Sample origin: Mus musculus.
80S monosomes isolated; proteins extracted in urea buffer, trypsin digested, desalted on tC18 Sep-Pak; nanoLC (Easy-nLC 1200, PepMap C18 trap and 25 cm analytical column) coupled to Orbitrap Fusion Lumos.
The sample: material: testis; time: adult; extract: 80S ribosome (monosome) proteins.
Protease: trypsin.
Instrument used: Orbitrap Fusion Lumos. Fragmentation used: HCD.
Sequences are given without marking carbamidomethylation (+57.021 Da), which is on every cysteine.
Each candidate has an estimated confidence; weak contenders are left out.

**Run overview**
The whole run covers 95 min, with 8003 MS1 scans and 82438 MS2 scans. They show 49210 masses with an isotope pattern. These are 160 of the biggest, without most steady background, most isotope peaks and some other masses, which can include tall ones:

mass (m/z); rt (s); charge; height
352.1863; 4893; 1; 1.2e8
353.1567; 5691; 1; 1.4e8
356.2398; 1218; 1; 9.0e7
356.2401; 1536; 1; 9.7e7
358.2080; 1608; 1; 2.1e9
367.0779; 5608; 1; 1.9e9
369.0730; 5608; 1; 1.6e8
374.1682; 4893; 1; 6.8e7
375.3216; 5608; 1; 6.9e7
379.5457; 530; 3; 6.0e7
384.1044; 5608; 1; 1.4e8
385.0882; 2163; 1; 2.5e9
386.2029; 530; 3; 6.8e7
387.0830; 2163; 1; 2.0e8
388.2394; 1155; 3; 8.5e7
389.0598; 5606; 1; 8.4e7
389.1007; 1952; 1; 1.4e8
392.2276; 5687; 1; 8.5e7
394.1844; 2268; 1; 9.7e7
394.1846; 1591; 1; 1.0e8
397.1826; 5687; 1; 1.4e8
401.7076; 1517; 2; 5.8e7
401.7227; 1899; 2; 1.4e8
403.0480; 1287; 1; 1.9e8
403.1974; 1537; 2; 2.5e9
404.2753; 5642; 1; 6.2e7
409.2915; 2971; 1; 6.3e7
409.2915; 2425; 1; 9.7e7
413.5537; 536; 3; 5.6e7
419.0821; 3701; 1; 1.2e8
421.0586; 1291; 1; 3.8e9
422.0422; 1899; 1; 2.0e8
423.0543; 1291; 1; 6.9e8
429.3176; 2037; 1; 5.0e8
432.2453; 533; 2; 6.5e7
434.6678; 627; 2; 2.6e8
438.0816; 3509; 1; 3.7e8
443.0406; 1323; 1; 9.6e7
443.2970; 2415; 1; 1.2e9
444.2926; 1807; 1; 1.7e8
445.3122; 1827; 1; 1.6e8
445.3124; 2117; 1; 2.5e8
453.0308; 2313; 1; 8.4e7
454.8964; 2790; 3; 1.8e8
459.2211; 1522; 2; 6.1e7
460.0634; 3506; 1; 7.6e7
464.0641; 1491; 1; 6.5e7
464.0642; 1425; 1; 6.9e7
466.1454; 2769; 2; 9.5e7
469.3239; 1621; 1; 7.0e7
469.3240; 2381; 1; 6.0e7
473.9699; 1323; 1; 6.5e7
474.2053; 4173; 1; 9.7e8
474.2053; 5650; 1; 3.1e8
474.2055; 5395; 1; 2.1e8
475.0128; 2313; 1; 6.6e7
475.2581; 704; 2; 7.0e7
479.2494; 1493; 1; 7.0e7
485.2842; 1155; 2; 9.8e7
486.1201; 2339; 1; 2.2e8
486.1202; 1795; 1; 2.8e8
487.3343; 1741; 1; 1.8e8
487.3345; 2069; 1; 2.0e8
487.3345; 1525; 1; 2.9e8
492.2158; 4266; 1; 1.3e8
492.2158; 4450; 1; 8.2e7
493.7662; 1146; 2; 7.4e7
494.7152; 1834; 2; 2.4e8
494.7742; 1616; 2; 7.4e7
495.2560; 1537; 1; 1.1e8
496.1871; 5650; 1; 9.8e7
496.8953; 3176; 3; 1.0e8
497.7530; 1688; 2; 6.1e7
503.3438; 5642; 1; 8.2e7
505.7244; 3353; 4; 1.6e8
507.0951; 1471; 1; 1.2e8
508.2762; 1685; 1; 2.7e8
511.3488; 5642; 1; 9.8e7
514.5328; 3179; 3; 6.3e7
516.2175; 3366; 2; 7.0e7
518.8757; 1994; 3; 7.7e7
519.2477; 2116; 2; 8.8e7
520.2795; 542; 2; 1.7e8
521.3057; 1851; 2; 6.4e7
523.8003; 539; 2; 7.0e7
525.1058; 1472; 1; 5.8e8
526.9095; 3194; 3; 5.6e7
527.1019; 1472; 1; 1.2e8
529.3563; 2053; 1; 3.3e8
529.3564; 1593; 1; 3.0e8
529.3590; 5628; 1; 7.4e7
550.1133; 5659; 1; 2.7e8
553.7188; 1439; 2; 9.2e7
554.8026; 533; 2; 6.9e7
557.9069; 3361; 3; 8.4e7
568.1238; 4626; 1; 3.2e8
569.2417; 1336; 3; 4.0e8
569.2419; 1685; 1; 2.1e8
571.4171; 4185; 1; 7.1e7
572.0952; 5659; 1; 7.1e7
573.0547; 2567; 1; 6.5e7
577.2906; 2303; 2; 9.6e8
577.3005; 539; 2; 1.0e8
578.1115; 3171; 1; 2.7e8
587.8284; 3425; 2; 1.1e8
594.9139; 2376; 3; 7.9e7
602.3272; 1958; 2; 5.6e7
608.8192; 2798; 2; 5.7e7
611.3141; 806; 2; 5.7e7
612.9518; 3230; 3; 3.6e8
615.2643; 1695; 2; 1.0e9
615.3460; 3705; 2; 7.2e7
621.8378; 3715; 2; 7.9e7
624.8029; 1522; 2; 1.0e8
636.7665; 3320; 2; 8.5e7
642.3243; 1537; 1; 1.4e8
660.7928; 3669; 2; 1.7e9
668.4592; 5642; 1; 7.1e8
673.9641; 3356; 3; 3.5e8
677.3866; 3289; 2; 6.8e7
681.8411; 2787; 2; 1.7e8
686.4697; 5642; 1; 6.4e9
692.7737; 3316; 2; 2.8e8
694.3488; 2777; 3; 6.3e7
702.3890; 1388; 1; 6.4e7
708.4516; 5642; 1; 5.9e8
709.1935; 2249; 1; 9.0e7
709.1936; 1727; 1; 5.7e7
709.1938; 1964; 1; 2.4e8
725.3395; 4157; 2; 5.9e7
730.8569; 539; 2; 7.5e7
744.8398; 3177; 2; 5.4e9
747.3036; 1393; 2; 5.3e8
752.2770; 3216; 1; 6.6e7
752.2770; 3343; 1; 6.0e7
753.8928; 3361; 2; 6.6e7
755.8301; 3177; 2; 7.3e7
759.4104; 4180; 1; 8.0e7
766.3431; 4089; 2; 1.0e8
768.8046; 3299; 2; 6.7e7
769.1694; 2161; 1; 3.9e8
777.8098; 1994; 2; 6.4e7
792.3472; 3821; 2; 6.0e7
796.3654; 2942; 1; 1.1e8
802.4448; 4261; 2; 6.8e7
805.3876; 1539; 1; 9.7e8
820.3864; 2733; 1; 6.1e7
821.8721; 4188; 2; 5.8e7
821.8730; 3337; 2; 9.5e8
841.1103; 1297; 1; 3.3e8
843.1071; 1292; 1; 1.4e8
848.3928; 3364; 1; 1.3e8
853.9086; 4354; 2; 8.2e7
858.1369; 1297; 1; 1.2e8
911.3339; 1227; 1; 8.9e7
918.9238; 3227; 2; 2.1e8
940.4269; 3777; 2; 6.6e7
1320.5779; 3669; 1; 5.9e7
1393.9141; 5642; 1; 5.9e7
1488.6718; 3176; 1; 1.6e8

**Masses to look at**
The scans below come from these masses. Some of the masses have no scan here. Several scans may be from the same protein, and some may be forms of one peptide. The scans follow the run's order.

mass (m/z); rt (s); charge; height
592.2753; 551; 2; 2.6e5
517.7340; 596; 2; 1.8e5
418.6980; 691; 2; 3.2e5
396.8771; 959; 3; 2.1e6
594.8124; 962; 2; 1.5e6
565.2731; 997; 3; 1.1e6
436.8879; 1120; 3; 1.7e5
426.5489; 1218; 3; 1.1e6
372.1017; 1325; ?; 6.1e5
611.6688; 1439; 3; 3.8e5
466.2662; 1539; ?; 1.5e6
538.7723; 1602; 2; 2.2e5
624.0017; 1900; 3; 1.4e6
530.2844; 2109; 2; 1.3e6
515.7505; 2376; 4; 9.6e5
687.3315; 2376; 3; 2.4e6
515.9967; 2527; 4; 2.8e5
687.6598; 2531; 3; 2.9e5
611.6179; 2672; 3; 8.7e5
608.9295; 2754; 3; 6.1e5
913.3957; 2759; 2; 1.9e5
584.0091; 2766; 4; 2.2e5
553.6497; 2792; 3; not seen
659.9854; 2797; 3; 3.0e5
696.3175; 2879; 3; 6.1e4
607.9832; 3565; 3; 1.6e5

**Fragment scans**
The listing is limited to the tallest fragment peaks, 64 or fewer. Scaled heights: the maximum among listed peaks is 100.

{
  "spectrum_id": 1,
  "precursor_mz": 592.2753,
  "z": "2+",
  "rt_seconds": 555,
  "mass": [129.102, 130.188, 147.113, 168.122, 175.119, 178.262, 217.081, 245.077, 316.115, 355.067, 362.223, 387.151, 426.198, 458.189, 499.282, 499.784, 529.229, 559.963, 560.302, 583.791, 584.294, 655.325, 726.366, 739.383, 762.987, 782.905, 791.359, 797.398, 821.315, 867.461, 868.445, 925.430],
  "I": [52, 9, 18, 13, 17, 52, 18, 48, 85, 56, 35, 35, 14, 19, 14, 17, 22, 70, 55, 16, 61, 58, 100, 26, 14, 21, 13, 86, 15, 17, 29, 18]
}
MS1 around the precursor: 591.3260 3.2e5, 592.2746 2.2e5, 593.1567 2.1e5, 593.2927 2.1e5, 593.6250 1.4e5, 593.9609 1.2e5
Fragment assignments: 175.12 (y1) | 584.29 (y6) | 655.33 (y7) | 726.37 (y8) | 797.40 (y9) | 868.45 (y10) | 245.08 (b2) | 316.12 (b3) | 387.15 (b4) | 458.19 (b5) | 529.23 (b6) | 217.08 (a2)
Match: DEAAAAASGAGHR
Confidence in the match: 99%

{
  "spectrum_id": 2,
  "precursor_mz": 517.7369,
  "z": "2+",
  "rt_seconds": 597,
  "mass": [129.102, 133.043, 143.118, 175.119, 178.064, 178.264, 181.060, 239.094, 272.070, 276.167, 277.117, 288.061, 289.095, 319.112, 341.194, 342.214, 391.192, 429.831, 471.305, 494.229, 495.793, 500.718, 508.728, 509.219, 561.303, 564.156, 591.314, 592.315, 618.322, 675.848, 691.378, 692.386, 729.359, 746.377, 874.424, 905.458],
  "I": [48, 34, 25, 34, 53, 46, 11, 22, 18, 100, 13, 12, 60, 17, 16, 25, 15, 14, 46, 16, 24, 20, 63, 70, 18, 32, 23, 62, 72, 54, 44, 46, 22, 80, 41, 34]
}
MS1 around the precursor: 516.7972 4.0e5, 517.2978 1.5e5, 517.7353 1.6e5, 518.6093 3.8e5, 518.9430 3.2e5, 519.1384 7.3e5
Fragment assignments: 175.12 (y1) | 276.17 (y2) | 391.19 (y3) | 561.30 (y5) | 618.32 (y6) | 746.38 (y7) | 874.42 (y8) | 289.10 (b2) | 729.36 (y7-NH3) | 272.07 (b2-NH3) | 133.04 (a1) | 508.73 (precursor-H2O²⁺) | 509.22 (precursor-NH3²⁺)
Match: CQQGGIDTR
Confidence in the match: 99%

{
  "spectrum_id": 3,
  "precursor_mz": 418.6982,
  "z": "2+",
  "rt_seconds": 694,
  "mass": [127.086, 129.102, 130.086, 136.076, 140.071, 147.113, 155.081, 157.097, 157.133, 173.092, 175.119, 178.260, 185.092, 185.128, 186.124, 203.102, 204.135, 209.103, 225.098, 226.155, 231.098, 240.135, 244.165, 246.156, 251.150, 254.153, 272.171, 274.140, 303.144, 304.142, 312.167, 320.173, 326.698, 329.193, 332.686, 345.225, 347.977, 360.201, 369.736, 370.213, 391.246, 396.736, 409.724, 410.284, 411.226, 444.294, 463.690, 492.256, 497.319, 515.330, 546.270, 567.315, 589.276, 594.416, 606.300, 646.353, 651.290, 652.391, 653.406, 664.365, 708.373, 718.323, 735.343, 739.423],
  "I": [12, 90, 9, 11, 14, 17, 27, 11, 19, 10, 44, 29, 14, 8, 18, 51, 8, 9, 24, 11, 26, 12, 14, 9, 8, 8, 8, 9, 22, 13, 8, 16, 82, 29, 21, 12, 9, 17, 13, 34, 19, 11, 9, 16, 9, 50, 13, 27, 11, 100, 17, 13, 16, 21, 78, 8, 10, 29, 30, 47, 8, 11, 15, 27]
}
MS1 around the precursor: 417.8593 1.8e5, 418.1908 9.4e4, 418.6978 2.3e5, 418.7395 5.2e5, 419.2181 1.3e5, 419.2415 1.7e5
Fragment assignments: 175.12 (y1) | 272.17 (y2) | 329.19 (y3) | 492.26 (y4) | 606.30 (y5) | 735.34 (y6) | 231.10 (b2) | 312.17 (y3-NH3) | 589.28 (y5-NH3) | 203.10 (a2) | 136.08 (immonium Y)
Match: TENYGPR
Confidence in the match: 99%

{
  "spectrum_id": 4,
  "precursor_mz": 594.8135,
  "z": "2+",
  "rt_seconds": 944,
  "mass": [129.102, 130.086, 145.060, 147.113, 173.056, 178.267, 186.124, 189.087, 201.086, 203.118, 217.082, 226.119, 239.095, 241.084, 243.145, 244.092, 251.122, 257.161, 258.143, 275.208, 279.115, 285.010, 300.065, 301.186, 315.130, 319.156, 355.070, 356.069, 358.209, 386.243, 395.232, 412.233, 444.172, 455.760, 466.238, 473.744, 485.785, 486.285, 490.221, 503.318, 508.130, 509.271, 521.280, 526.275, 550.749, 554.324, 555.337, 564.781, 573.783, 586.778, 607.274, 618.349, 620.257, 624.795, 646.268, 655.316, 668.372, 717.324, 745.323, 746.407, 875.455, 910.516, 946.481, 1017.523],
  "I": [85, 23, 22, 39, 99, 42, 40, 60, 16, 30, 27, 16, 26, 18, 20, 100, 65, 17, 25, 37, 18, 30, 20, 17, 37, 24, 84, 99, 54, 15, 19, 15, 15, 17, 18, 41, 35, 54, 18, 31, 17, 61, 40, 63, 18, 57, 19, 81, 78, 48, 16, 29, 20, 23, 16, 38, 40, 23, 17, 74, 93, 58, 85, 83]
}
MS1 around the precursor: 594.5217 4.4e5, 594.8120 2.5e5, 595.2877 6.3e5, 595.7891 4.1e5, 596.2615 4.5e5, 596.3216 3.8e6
Fragment assignments: 147.11 (y1) | 301.19 (y3) | 358.21 (y4) | 554.32 (y6) | 668.37 (y7) | 910.52 (y9) | 455.76 (y9²⁺) | 521.28 (y10²⁺) | 279.12 (b2) | 129.10 (y1-H2O) | 130.09 (y1-NH3) | 186.12 (y2-H2O) | 251.12 (a2)
Match: FMNKNPVGPGK
Confidence in the match: 99%
Probable second peptide in the scan: SEGKEDVDKMQVDQEEGGHQK, 4+, precursor 594.02. Ions: 217.08 (b2) | 412.23 (y3) | 526.28 (y5) | 646.27 (b6) | 655.32 (y6)

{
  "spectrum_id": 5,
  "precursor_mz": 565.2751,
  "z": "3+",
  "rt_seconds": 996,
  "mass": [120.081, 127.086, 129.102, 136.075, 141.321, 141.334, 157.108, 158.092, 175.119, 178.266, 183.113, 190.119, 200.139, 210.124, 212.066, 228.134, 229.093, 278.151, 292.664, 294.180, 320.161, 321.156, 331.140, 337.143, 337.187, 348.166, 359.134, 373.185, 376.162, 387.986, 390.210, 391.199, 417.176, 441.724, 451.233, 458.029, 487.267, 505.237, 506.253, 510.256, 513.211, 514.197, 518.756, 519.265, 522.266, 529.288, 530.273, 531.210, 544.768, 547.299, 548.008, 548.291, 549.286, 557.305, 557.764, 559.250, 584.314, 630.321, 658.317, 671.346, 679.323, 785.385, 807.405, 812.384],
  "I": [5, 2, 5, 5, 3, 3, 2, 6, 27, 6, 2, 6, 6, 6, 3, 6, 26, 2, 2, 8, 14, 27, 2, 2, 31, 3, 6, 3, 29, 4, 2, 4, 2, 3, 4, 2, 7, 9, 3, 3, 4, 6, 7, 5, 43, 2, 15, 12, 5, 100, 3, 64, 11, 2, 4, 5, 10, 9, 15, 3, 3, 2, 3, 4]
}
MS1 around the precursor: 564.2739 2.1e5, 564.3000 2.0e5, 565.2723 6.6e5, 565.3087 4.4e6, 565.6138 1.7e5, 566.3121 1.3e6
Fragment assignments: 175.12 (y1) | 390.21 (y3) | 487.27 (y4) | 584.31 (y5) | 292.66 (y5²⁺) | 671.35 (y6) | 785.39 (y7) | 441.72 (y8²⁺) | 518.76 (y10²⁺) | 559.25 (b5) | 658.32 (b6) | 812.38 (b8) | 157.11 (y1-H2O) | 158.09 (y1-NH3) | 373.19 (y3-NH3) | 510.26 (y10-NH3²⁺) | 630.32 (a6)
Match: REESGVPGPNSPPTNR
Confidence in the match: 90%

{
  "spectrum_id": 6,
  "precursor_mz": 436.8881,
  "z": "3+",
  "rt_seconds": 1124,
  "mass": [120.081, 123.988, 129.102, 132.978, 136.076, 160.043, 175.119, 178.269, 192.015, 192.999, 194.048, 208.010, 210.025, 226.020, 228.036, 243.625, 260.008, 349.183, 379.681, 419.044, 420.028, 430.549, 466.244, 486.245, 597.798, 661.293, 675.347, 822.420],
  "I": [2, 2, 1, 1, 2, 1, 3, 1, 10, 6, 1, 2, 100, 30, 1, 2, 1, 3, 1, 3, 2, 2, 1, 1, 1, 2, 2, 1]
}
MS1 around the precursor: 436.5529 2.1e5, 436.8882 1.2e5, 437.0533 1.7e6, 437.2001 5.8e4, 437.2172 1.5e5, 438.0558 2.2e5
Fragment assignments: 175.12 (y1) | 349.18 (y3) | 486.25 (y4) | 243.63 (y4²⁺) | 675.35 (b5) | 822.42 (b6) | 430.55 (precursor-H2O³⁺) | 120.08 (immonium F)
Match: FLREEFHSSR with an M+1 precursor
Confidence in the match: 85%
Other candidates: another sequence or form 15%

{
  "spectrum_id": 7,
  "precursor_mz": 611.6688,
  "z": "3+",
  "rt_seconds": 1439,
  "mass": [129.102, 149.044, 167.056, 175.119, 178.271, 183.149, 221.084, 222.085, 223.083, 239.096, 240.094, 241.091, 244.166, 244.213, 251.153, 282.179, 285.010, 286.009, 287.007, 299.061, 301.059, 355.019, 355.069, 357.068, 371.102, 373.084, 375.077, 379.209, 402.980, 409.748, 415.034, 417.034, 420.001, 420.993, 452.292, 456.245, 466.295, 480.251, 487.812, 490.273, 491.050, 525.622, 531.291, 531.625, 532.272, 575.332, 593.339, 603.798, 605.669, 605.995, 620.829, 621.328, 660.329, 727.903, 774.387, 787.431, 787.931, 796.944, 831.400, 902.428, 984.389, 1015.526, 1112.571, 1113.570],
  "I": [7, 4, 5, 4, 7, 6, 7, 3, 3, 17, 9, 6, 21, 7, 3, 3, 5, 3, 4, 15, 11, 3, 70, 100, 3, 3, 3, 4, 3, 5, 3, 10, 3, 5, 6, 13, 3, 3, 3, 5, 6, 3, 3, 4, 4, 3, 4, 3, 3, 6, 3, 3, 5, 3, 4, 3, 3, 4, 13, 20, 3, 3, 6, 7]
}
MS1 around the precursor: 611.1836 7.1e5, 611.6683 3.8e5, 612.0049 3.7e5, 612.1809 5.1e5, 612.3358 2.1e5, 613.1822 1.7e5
Fragment assignments: 175.12 (y1) | 532.27 (y4) | 660.33 (y5) | 774.39 (y6) | 831.40 (y7) | 902.43 (y8) | 1015.53 (y9) | 1112.57 (y10) | 620.83 (y11²⁺) | 727.90 (y13²⁺) | 531.29 (y14³⁺) | 379.21 (b4) | 480.25 (b5) | 593.34 (b6) | 409.75 (b8²⁺) | 466.30 (b9²⁺) | 787.43 (y14-H2O²⁺) | 787.93 (y14-NH3²⁺) | 575.33 (b6-H2O) | 605.67 (precursor-H2O³⁺) | 606.00 (precursor-NH3³⁺) | 531.63 (y14³⁺ isotope) | 621.33 (y11²⁺ isotope) | 1113.57 (y10 isotope)
Match: AGIHTIKPIAGNQEVER
Confidence in the match: 99%

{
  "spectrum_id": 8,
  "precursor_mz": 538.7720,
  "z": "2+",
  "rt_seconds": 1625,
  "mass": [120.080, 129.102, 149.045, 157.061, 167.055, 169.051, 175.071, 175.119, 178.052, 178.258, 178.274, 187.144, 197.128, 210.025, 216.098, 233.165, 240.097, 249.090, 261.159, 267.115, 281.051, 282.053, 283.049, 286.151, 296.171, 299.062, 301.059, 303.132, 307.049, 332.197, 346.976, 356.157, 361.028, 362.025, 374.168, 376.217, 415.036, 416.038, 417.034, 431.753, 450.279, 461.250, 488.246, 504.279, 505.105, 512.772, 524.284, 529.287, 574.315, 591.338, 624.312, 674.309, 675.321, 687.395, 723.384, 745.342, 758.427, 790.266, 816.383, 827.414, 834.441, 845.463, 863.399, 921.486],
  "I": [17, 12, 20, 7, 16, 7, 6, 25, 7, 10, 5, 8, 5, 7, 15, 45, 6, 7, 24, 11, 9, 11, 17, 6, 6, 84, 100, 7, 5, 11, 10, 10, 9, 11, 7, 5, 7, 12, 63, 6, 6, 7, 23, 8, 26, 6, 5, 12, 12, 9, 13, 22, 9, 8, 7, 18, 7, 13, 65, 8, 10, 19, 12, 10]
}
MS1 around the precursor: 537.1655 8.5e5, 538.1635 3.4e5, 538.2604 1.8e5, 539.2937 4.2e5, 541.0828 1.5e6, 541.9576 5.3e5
Fragment assignments: 175.12 (y1) | 488.25 (y4) | 674.31 (y6) | 745.34 (y7) | 816.38 (y8) | 261.16 (b2) | 332.20 (b3) | 286.15 (y2-H2O) | 374.17 (y3-NH3) | 233.17 (a2) | 120.08 (immonium F)
Match: FLAAGEPSER
Confidence in the match: 99%

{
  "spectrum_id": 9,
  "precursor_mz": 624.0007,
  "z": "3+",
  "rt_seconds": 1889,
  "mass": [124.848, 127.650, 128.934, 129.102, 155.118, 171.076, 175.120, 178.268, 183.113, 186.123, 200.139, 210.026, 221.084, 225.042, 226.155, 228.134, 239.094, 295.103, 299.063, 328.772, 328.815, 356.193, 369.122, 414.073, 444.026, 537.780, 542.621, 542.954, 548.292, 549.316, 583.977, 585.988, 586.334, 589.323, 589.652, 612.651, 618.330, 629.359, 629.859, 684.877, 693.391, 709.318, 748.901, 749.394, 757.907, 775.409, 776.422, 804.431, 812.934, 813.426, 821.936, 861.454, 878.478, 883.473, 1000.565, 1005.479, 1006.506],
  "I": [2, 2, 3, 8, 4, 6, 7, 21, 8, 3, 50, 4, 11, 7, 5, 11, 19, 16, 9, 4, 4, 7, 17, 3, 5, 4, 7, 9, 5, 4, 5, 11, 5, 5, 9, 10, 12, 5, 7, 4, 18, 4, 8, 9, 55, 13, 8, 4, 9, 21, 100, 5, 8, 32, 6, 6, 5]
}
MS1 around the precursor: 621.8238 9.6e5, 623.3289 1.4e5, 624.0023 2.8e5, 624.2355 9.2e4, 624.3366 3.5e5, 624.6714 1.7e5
Fragment assignments: 175.12 (y1) | 549.32 (y4) | 775.41 (y6) | 1000.57 (y8) | 629.36 (y10²⁺) | 693.39 (y11²⁺) | 757.91 (y12²⁺) | 821.94 (y13²⁺) | 878.48 (y14²⁺) | 585.99 (y14³⁺) | 228.13 (b2) | 356.19 (b3) | 548.29 (b9²⁺) | 684.88 (y11-NH3²⁺) | 748.90 (y12-H2O²⁺) | 749.39 (y12-NH3²⁺) | 812.93 (y13-H2O²⁺) | 813.43 (y13-NH3²⁺) | 200.14 (a2) | 618.33 (precursor-NH3³⁺) | 226.16 (internal PK) | 629.86 (y10²⁺ isotope)
Match: NLQEQTRPKPEFNIR
Confidence in the match: 99%

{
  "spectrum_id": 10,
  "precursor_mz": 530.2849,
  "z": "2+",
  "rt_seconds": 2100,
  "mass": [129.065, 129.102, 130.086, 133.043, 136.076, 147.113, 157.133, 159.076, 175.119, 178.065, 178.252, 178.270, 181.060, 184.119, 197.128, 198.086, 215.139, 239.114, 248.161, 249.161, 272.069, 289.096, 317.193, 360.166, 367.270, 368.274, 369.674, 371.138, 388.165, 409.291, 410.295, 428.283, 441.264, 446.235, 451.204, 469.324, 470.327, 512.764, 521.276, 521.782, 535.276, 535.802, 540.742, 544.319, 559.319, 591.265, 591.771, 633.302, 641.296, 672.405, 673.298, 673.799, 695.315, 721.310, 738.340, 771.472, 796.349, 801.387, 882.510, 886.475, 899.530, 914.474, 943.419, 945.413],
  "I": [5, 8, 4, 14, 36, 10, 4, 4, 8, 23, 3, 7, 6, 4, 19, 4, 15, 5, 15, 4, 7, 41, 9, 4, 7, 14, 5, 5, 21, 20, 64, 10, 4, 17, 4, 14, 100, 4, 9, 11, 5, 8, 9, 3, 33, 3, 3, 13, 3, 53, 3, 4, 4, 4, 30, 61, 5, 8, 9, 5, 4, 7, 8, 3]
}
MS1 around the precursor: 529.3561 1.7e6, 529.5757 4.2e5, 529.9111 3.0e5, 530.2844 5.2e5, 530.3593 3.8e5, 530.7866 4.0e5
Fragment assignments: 175.12 (y1) | 317.19 (y3) | 446.24 (y4) | 559.32 (y5) | 672.41 (y6) | 771.47 (y7) | 899.53 (y8) | 289.10 (b2) | 388.17 (b3) | 882.51 (y8-NH3) | 441.26 (y8-H2O²⁺) | 272.07 (b2-NH3) | 371.14 (b3-NH3) | 133.04 (a1) | 360.17 (a3) | 521.28 (precursor-H2O²⁺) | 521.78 (precursor-H2O²⁺ isotope)
Match: CQVLLEAAR
Confidence in the match: 99%

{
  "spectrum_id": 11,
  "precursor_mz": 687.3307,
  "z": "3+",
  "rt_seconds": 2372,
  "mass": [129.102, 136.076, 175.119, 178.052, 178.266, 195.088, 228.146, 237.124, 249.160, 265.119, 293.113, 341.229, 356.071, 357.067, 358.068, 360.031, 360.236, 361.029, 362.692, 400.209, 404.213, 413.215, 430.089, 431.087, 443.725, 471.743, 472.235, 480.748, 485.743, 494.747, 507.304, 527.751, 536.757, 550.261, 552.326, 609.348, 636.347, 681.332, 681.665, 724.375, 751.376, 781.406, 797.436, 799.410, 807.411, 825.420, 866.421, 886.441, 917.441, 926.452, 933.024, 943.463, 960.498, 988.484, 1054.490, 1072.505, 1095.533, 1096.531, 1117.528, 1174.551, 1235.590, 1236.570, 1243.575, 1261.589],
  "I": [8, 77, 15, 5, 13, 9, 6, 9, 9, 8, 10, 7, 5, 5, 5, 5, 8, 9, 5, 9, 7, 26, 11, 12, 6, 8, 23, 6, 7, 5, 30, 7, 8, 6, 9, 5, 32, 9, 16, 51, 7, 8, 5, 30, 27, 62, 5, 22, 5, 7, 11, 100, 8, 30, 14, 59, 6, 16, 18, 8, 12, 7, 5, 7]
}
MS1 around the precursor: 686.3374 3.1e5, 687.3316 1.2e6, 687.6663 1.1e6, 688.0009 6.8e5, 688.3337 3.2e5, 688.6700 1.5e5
Fragment assignments: 175.12 (y1) | 360.24 (y3) | 507.30 (y4) | 636.35 (y5) | 799.41 (y6) | 400.21 (y6²⁺) | 886.44 (y7) | 443.73 (y7²⁺) | 943.46 (y8) | 472.24 (y8²⁺) | 1072.51 (y9) | 536.76 (y9²⁺) | 228.15 (b2) | 341.23 (b3) | 552.33 (b5) | 609.35 (b6) | 724.38 (b7) | 362.69 (b7²⁺) | 825.42 (b8) | 413.22 (b8²⁺) | 988.48 (b9) | 494.75 (b9²⁺) | 1117.53 (b10) | 1174.55 (b11) | 1261.59 (b12) | 781.41 (y6-H2O) | 1054.49 (y9-H2O) | 527.75 (y9-H2O²⁺) | 807.41 (b8-H2O) | 404.21 (b8-H2O²⁺) | 485.74 (b9-H2O²⁺) | 550.26 (b10-H2O²⁺) | 1243.58 (b12-H2O) | 681.33 (precursor-H2O³⁺) | 237.12 (internal TY-CO) | 265.12 (internal TY) | 293.11 (internal YE) | 136.08 (immonium Y) | 681.67 (precursor-H2O³⁺ isotope)
Match: ARLPNGDTYEGSYEFGKR
Confidence in the match: 99%

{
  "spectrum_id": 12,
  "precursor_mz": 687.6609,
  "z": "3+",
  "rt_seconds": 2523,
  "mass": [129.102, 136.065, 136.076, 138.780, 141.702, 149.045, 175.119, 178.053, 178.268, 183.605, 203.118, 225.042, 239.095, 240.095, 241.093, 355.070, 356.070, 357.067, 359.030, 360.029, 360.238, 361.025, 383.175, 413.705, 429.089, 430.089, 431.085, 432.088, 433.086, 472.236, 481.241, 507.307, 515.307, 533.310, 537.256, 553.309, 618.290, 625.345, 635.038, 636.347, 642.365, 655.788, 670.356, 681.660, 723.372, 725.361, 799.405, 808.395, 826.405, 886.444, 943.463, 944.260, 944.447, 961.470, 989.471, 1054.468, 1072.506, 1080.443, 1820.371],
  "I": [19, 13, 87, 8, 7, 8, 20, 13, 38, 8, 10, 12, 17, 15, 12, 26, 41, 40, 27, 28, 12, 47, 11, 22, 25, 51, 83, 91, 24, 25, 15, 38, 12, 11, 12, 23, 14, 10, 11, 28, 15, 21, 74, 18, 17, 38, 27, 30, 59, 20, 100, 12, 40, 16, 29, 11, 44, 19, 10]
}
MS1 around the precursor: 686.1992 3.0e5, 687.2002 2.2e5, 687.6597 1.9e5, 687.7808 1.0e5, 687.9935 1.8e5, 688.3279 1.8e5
Compared with scan 11, the neutral mass is about 0.99 Da heavier. Recurring here: scan 11's y3, y4, y5, y6, y7, y8, y8²⁺ and y9. Shifted by that mass, divided by the ion's charge: that scan's b5 to 553.31, b7 to 725.36, b8 to 826.41, b8²⁺ to 413.71, b9 to 989.47.
Fragment assignments: 175.12 (y1) | 360.24 (y3) | 507.31 (y4) | 636.35 (y5) | 799.41 (y6) | 886.44 (y7) | 943.46 (y8) | 472.24 (y8²⁺) | 1072.51 (y9) | 618.29 (y10²⁺) | 553.31 (b5) | 725.36 (b7) | 826.41 (b8) | 413.71 (b8²⁺) | 989.47 (b9) | 808.40 (b8-H2O) | 961.47 (a9) | 681.66 (precursor-H2O³⁺) | 136.08 (immonium Y)
Match: ARLPN(+0.98)GDTYEGSYEFGKR
Confidence in the match: 95%

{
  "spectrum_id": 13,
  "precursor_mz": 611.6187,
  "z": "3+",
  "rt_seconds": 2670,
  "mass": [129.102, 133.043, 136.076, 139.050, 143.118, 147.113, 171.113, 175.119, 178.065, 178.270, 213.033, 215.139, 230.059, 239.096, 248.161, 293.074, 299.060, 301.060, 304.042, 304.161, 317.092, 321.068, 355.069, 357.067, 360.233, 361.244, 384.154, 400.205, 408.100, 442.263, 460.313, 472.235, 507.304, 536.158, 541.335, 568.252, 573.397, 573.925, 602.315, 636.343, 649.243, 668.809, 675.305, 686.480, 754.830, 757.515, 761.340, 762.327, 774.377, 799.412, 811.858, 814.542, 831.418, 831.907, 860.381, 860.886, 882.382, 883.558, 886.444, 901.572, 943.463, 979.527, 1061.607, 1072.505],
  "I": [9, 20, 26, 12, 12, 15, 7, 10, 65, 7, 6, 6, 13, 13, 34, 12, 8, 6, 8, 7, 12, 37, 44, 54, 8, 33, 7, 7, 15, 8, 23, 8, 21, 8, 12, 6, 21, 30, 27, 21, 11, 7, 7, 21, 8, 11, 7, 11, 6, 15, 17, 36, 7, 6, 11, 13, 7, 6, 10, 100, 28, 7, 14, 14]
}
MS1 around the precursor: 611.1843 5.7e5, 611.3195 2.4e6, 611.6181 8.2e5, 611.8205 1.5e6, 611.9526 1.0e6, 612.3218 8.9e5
Against scan 11, this peptide measures about 227.14 Da lighter. Recurring here: that scan's y4, y5, y6, y6²⁺, y7, y8, y8²⁺ and y9. Moved by the same mass: scan 11's b9 to 761.34 (b7 here).
Fragment assignments: 175.12 (y1) | 360.23 (y3) | 507.30 (y4) | 636.34 (y5) | 799.41 (y6) | 400.21 (y6²⁺) | 886.44 (y7) | 943.46 (y8) | 472.24 (y8²⁺) | 1072.51 (y9) | 668.81 (y11²⁺) | 754.83 (y13²⁺) | 811.86 (y14²⁺) | 860.38 (y15²⁺) | 573.93 (y15³⁺) | 761.34 (b7) | 384.15 (internal PNGD) | 136.08 (immonium Y) | 860.89 (y15²⁺ isotope)
Match: LPNGDTYEGSYEFGKR
Confidence in the match: 99%

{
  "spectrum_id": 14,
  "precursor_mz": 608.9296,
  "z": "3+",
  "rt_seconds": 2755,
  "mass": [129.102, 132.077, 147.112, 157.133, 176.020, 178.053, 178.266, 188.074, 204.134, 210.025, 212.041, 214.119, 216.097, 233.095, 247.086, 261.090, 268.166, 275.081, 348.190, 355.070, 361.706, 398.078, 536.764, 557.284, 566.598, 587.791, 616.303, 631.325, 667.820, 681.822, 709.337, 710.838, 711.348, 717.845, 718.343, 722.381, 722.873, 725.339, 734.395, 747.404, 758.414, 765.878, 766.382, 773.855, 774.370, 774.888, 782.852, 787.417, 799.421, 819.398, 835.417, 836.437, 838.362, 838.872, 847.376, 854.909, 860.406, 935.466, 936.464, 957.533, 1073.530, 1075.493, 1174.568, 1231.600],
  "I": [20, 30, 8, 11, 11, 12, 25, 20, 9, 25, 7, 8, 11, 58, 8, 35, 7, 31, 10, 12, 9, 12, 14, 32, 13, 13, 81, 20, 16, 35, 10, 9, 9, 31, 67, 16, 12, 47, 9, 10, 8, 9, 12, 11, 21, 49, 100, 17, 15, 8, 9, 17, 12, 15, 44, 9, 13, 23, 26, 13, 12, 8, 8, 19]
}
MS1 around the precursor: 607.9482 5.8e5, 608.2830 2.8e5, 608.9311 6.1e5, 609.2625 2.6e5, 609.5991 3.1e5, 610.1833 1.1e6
Fragment assignments: 147.11 (y1) | 204.13 (y2) | 348.19 (y4) | 631.33 (y6) | 787.42 (y7) | 957.53 (y9) | 1174.57 (y11) | 587.79 (y11²⁺) | 1231.60 (y12) | 616.30 (y12²⁺) | 681.82 (y13²⁺) | 725.34 (y14²⁺) | 782.85 (y15²⁺) | 847.38 (y16²⁺) | 261.09 (b2) | 129.10 (y1-H2O) | 773.86 (y15-H2O²⁺) | 838.36 (y16-H2O²⁺) | 233.10 (a2) | 275.08 (internal GGC)
Match: MEDSMGGCGIRPWGSGK
Confidence in the match: 99%

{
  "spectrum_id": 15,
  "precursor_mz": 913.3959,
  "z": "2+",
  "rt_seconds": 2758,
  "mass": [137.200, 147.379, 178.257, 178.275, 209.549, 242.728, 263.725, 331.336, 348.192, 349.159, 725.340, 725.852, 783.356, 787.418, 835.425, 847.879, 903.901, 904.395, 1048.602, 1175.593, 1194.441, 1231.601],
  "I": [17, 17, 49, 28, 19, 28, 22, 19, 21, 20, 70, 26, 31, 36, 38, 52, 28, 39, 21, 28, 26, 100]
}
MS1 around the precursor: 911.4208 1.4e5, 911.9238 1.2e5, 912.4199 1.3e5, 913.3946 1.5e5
Fragment assignments: 348.19 (y4) | 787.42 (y7) | 1231.60 (y12) | 725.34 (y14²⁺) | 903.90 (precursor-H2O²⁺) | 904.40 (precursor-NH3²⁺)
Match: MEDSMGGCGIRPWGSGK with an M+1 precursor
Confidence in the match: 85%
Other candidates: another sequence or form 15%

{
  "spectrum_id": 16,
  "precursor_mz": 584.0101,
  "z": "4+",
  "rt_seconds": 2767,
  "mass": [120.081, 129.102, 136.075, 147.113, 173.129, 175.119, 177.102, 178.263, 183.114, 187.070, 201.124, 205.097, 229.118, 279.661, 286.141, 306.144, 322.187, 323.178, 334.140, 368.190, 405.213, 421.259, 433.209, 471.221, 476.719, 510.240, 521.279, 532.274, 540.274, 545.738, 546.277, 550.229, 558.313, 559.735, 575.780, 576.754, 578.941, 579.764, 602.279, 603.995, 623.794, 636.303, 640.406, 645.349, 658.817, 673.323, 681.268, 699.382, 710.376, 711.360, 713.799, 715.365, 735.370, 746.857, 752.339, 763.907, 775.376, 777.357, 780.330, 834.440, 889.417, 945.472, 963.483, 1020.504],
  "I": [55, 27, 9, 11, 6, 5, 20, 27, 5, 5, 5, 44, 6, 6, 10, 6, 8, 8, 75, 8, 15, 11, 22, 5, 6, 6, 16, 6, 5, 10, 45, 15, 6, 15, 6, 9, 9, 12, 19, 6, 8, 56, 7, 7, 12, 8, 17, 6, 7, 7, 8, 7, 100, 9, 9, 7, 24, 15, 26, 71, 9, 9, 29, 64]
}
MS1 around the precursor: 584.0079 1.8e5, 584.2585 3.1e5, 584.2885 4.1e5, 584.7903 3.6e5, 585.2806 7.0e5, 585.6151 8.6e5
Fragment assignments: 175.12 (y1) | 322.19 (y2) | 421.26 (y3) | 558.31 (y4) | 279.66 (y4²⁺) | 645.35 (y5) | 323.18 (y5²⁺) | 889.42 (y7) | 777.36 (y12²⁺) | 550.23 (b4) | 681.27 (b5) | 780.33 (b6) | 576.75 (b9²⁺) | 510.24 (b8-H2O²⁺) | 713.80 (b11-H2O²⁺) | 752.34 (a6) | 579.76 (precursor-NH3⁴⁺) | 120.08 (immonium F) | 136.08 (immonium Y)
Match: YRDDMVKEDYEDESHVFR
Confidence in the match: 99%

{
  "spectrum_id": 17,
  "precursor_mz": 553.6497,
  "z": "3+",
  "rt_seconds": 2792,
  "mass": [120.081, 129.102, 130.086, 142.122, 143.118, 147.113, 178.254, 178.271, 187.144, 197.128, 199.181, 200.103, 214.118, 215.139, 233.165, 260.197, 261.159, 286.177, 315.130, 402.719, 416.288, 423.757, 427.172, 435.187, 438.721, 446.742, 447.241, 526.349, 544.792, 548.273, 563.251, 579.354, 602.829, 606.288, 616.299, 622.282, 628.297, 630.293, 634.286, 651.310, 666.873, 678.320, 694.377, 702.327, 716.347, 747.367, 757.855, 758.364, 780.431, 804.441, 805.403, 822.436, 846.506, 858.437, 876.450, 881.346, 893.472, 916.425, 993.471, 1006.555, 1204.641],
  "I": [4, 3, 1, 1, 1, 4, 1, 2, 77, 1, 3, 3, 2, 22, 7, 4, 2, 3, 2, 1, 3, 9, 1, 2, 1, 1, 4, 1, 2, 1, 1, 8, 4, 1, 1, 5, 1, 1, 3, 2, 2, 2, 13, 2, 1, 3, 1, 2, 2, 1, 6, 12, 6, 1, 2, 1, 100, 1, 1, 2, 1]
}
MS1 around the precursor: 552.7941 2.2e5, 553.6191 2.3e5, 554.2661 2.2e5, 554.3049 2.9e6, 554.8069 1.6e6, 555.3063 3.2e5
Fragment assignments: no assignments
Match: unassigned

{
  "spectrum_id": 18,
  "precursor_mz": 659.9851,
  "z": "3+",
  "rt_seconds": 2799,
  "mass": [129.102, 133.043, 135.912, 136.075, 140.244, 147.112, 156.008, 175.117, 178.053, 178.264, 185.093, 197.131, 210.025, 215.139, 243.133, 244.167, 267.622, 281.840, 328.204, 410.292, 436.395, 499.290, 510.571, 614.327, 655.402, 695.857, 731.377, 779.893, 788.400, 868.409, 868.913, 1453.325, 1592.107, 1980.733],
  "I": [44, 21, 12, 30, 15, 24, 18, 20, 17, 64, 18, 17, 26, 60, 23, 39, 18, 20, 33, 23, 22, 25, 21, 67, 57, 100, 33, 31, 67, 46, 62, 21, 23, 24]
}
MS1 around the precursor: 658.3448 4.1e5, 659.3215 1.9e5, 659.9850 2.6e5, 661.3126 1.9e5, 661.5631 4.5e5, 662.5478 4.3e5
Fragment assignments: 175.12 (y1) | 655.40 (y5) | 328.20 (y5²⁺) | 614.33 (y10²⁺) | 695.86 (y11²⁺) | 731.38 (y12²⁺) | 788.40 (y13²⁺) | 868.41 (y14²⁺) | 243.13 (b2) | 779.89 (y13-NH3²⁺) | 215.14 (a2) | 197.13 (internal PV) | 133.04 (immonium C(cam)) | 136.08 (immonium Y) | 868.91 (y14²⁺ isotope)
Match: EICNAYTELNDPVRQR
Confidence in the match: 99%

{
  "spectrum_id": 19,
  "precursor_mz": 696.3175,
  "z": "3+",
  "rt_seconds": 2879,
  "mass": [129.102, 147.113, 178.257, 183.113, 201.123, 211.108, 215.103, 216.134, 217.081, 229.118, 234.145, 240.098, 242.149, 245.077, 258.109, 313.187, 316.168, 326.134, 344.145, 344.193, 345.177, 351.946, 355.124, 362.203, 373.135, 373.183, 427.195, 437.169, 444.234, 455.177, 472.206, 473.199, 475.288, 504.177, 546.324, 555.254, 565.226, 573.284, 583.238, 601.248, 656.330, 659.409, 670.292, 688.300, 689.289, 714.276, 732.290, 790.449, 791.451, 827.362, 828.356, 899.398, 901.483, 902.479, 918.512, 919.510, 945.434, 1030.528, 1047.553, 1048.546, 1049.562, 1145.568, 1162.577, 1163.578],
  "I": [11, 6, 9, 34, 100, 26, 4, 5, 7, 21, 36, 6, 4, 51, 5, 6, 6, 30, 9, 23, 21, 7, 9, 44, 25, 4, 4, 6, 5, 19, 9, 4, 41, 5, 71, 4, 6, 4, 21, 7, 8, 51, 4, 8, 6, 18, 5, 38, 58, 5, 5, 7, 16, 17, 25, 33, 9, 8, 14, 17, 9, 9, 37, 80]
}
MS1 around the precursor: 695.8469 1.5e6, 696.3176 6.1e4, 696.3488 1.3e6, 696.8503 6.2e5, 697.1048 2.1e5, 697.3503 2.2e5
Fragment assignments: no assignments
Match: not identified
Several fragments fit a peptide of similar m/z: EVDEQMLAIQSK, 2+, precursor 695.85. Ions: 147.11 (y1) | 229.12 (b2) | 234.15 (y2) | 344.15 (b3) | 362.20 (y3) | 475.29 (y4) | 546.32 (y5) | 601.25 (b5) | 659.41 (y6) | 732.29 (b6) | 790.45 (y7) | 918.51 (y8) | 1047.55 (y9) | 1162.58 (y10)

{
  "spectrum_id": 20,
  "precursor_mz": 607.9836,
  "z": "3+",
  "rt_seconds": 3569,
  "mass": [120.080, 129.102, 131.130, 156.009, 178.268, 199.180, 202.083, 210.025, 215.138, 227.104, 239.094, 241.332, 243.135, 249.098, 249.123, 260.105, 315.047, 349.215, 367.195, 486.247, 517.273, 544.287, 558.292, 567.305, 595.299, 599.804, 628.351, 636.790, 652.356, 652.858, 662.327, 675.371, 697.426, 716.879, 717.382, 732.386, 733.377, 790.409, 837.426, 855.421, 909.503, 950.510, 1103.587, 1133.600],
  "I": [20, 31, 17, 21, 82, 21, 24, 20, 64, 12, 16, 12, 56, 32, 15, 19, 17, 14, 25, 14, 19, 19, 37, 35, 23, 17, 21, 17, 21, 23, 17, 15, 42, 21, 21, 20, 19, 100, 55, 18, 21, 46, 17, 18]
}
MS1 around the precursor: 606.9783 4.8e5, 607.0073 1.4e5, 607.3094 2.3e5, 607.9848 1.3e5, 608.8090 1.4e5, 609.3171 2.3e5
Fragment assignments: 662.33 (y5) | 1103.59 (y9) | 652.36 (y11²⁺) | 716.88 (y12²⁺) | 243.14 (b2) | 129.10 (y1-H2O) | 215.14 (a2) | 120.08 (immonium F) | 652.86 (y11²⁺ isotope) | 717.38 (y12²⁺ isotope)
Match: LEFESLEALKQQQMK
Confidence in the match: 90%

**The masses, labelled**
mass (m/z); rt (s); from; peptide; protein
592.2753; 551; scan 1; DEAAAAASGAGHR; a variant or close relative of Habp4
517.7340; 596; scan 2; CQQGGIDTR; Cul9
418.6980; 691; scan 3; TENYGPR; Habp4
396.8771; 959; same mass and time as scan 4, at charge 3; FMNKNPVGPGK; Rsph1
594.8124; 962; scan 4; FMNKNPVGPGK; Rsph1
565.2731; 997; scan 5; REESGVPGPNSPPTNR; Slc29a1
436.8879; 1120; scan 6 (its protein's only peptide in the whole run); FLREEFHSSR with an M+1 precursor; H2al1a (rests on one peptide)
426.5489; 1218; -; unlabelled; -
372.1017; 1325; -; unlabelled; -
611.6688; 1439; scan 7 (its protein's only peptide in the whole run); AGIHTIKPIAGNQEVER; Catspere (rests on one peptide)
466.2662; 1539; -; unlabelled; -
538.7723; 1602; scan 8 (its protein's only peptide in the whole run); FLAAGEPSER; Scamp2 (rests on one peptide)
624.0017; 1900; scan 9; NLQEQTRPKPEFNIR; Habp4
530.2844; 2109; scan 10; CQVLLEAAR; Aldh9a1
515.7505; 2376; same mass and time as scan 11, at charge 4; ARLPNGDTYEGSYEFGKR; Rsph1
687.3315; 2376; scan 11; ARLPNGDTYEGSYEFGKR; Rsph1
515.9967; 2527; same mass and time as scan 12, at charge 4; ARLPN(+0.98)GDTYEGSYEFGKR; Rsph1
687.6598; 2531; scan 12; ARLPN(+0.98)GDTYEGSYEFGKR; Rsph1
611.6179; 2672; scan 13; LPNGDTYEGSYEFGKR; Rsph1
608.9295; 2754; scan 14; MEDSMGGCGIRPWGSGK; Habp4
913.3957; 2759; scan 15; MEDSMGGCGIRPWGSGK with an M+1 precursor; Habp4
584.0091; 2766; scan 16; YRDDMVKEDYEDESHVFR; Habp4
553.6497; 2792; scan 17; unlabelled; -
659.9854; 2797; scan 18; EICNAYTELNDPVRQR; Kars1
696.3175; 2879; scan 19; unlabelled; -
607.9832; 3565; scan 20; LEFESLEALKQQQMK; Ano10

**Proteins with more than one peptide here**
- Scans 1, 3, 9, 14, 15 and 16: 5 peptides of Intracellular hyaluronan-binding protein 4 (Habp4, Q9JKS5) or of its close relatives.
- Scans 4, 11, 12 and 13: 3 peptides of Radial spoke head 1 homolog (Rsph1, Q8VIG3). These scans cover residues 36-53 and 163-173 of its 301 residues.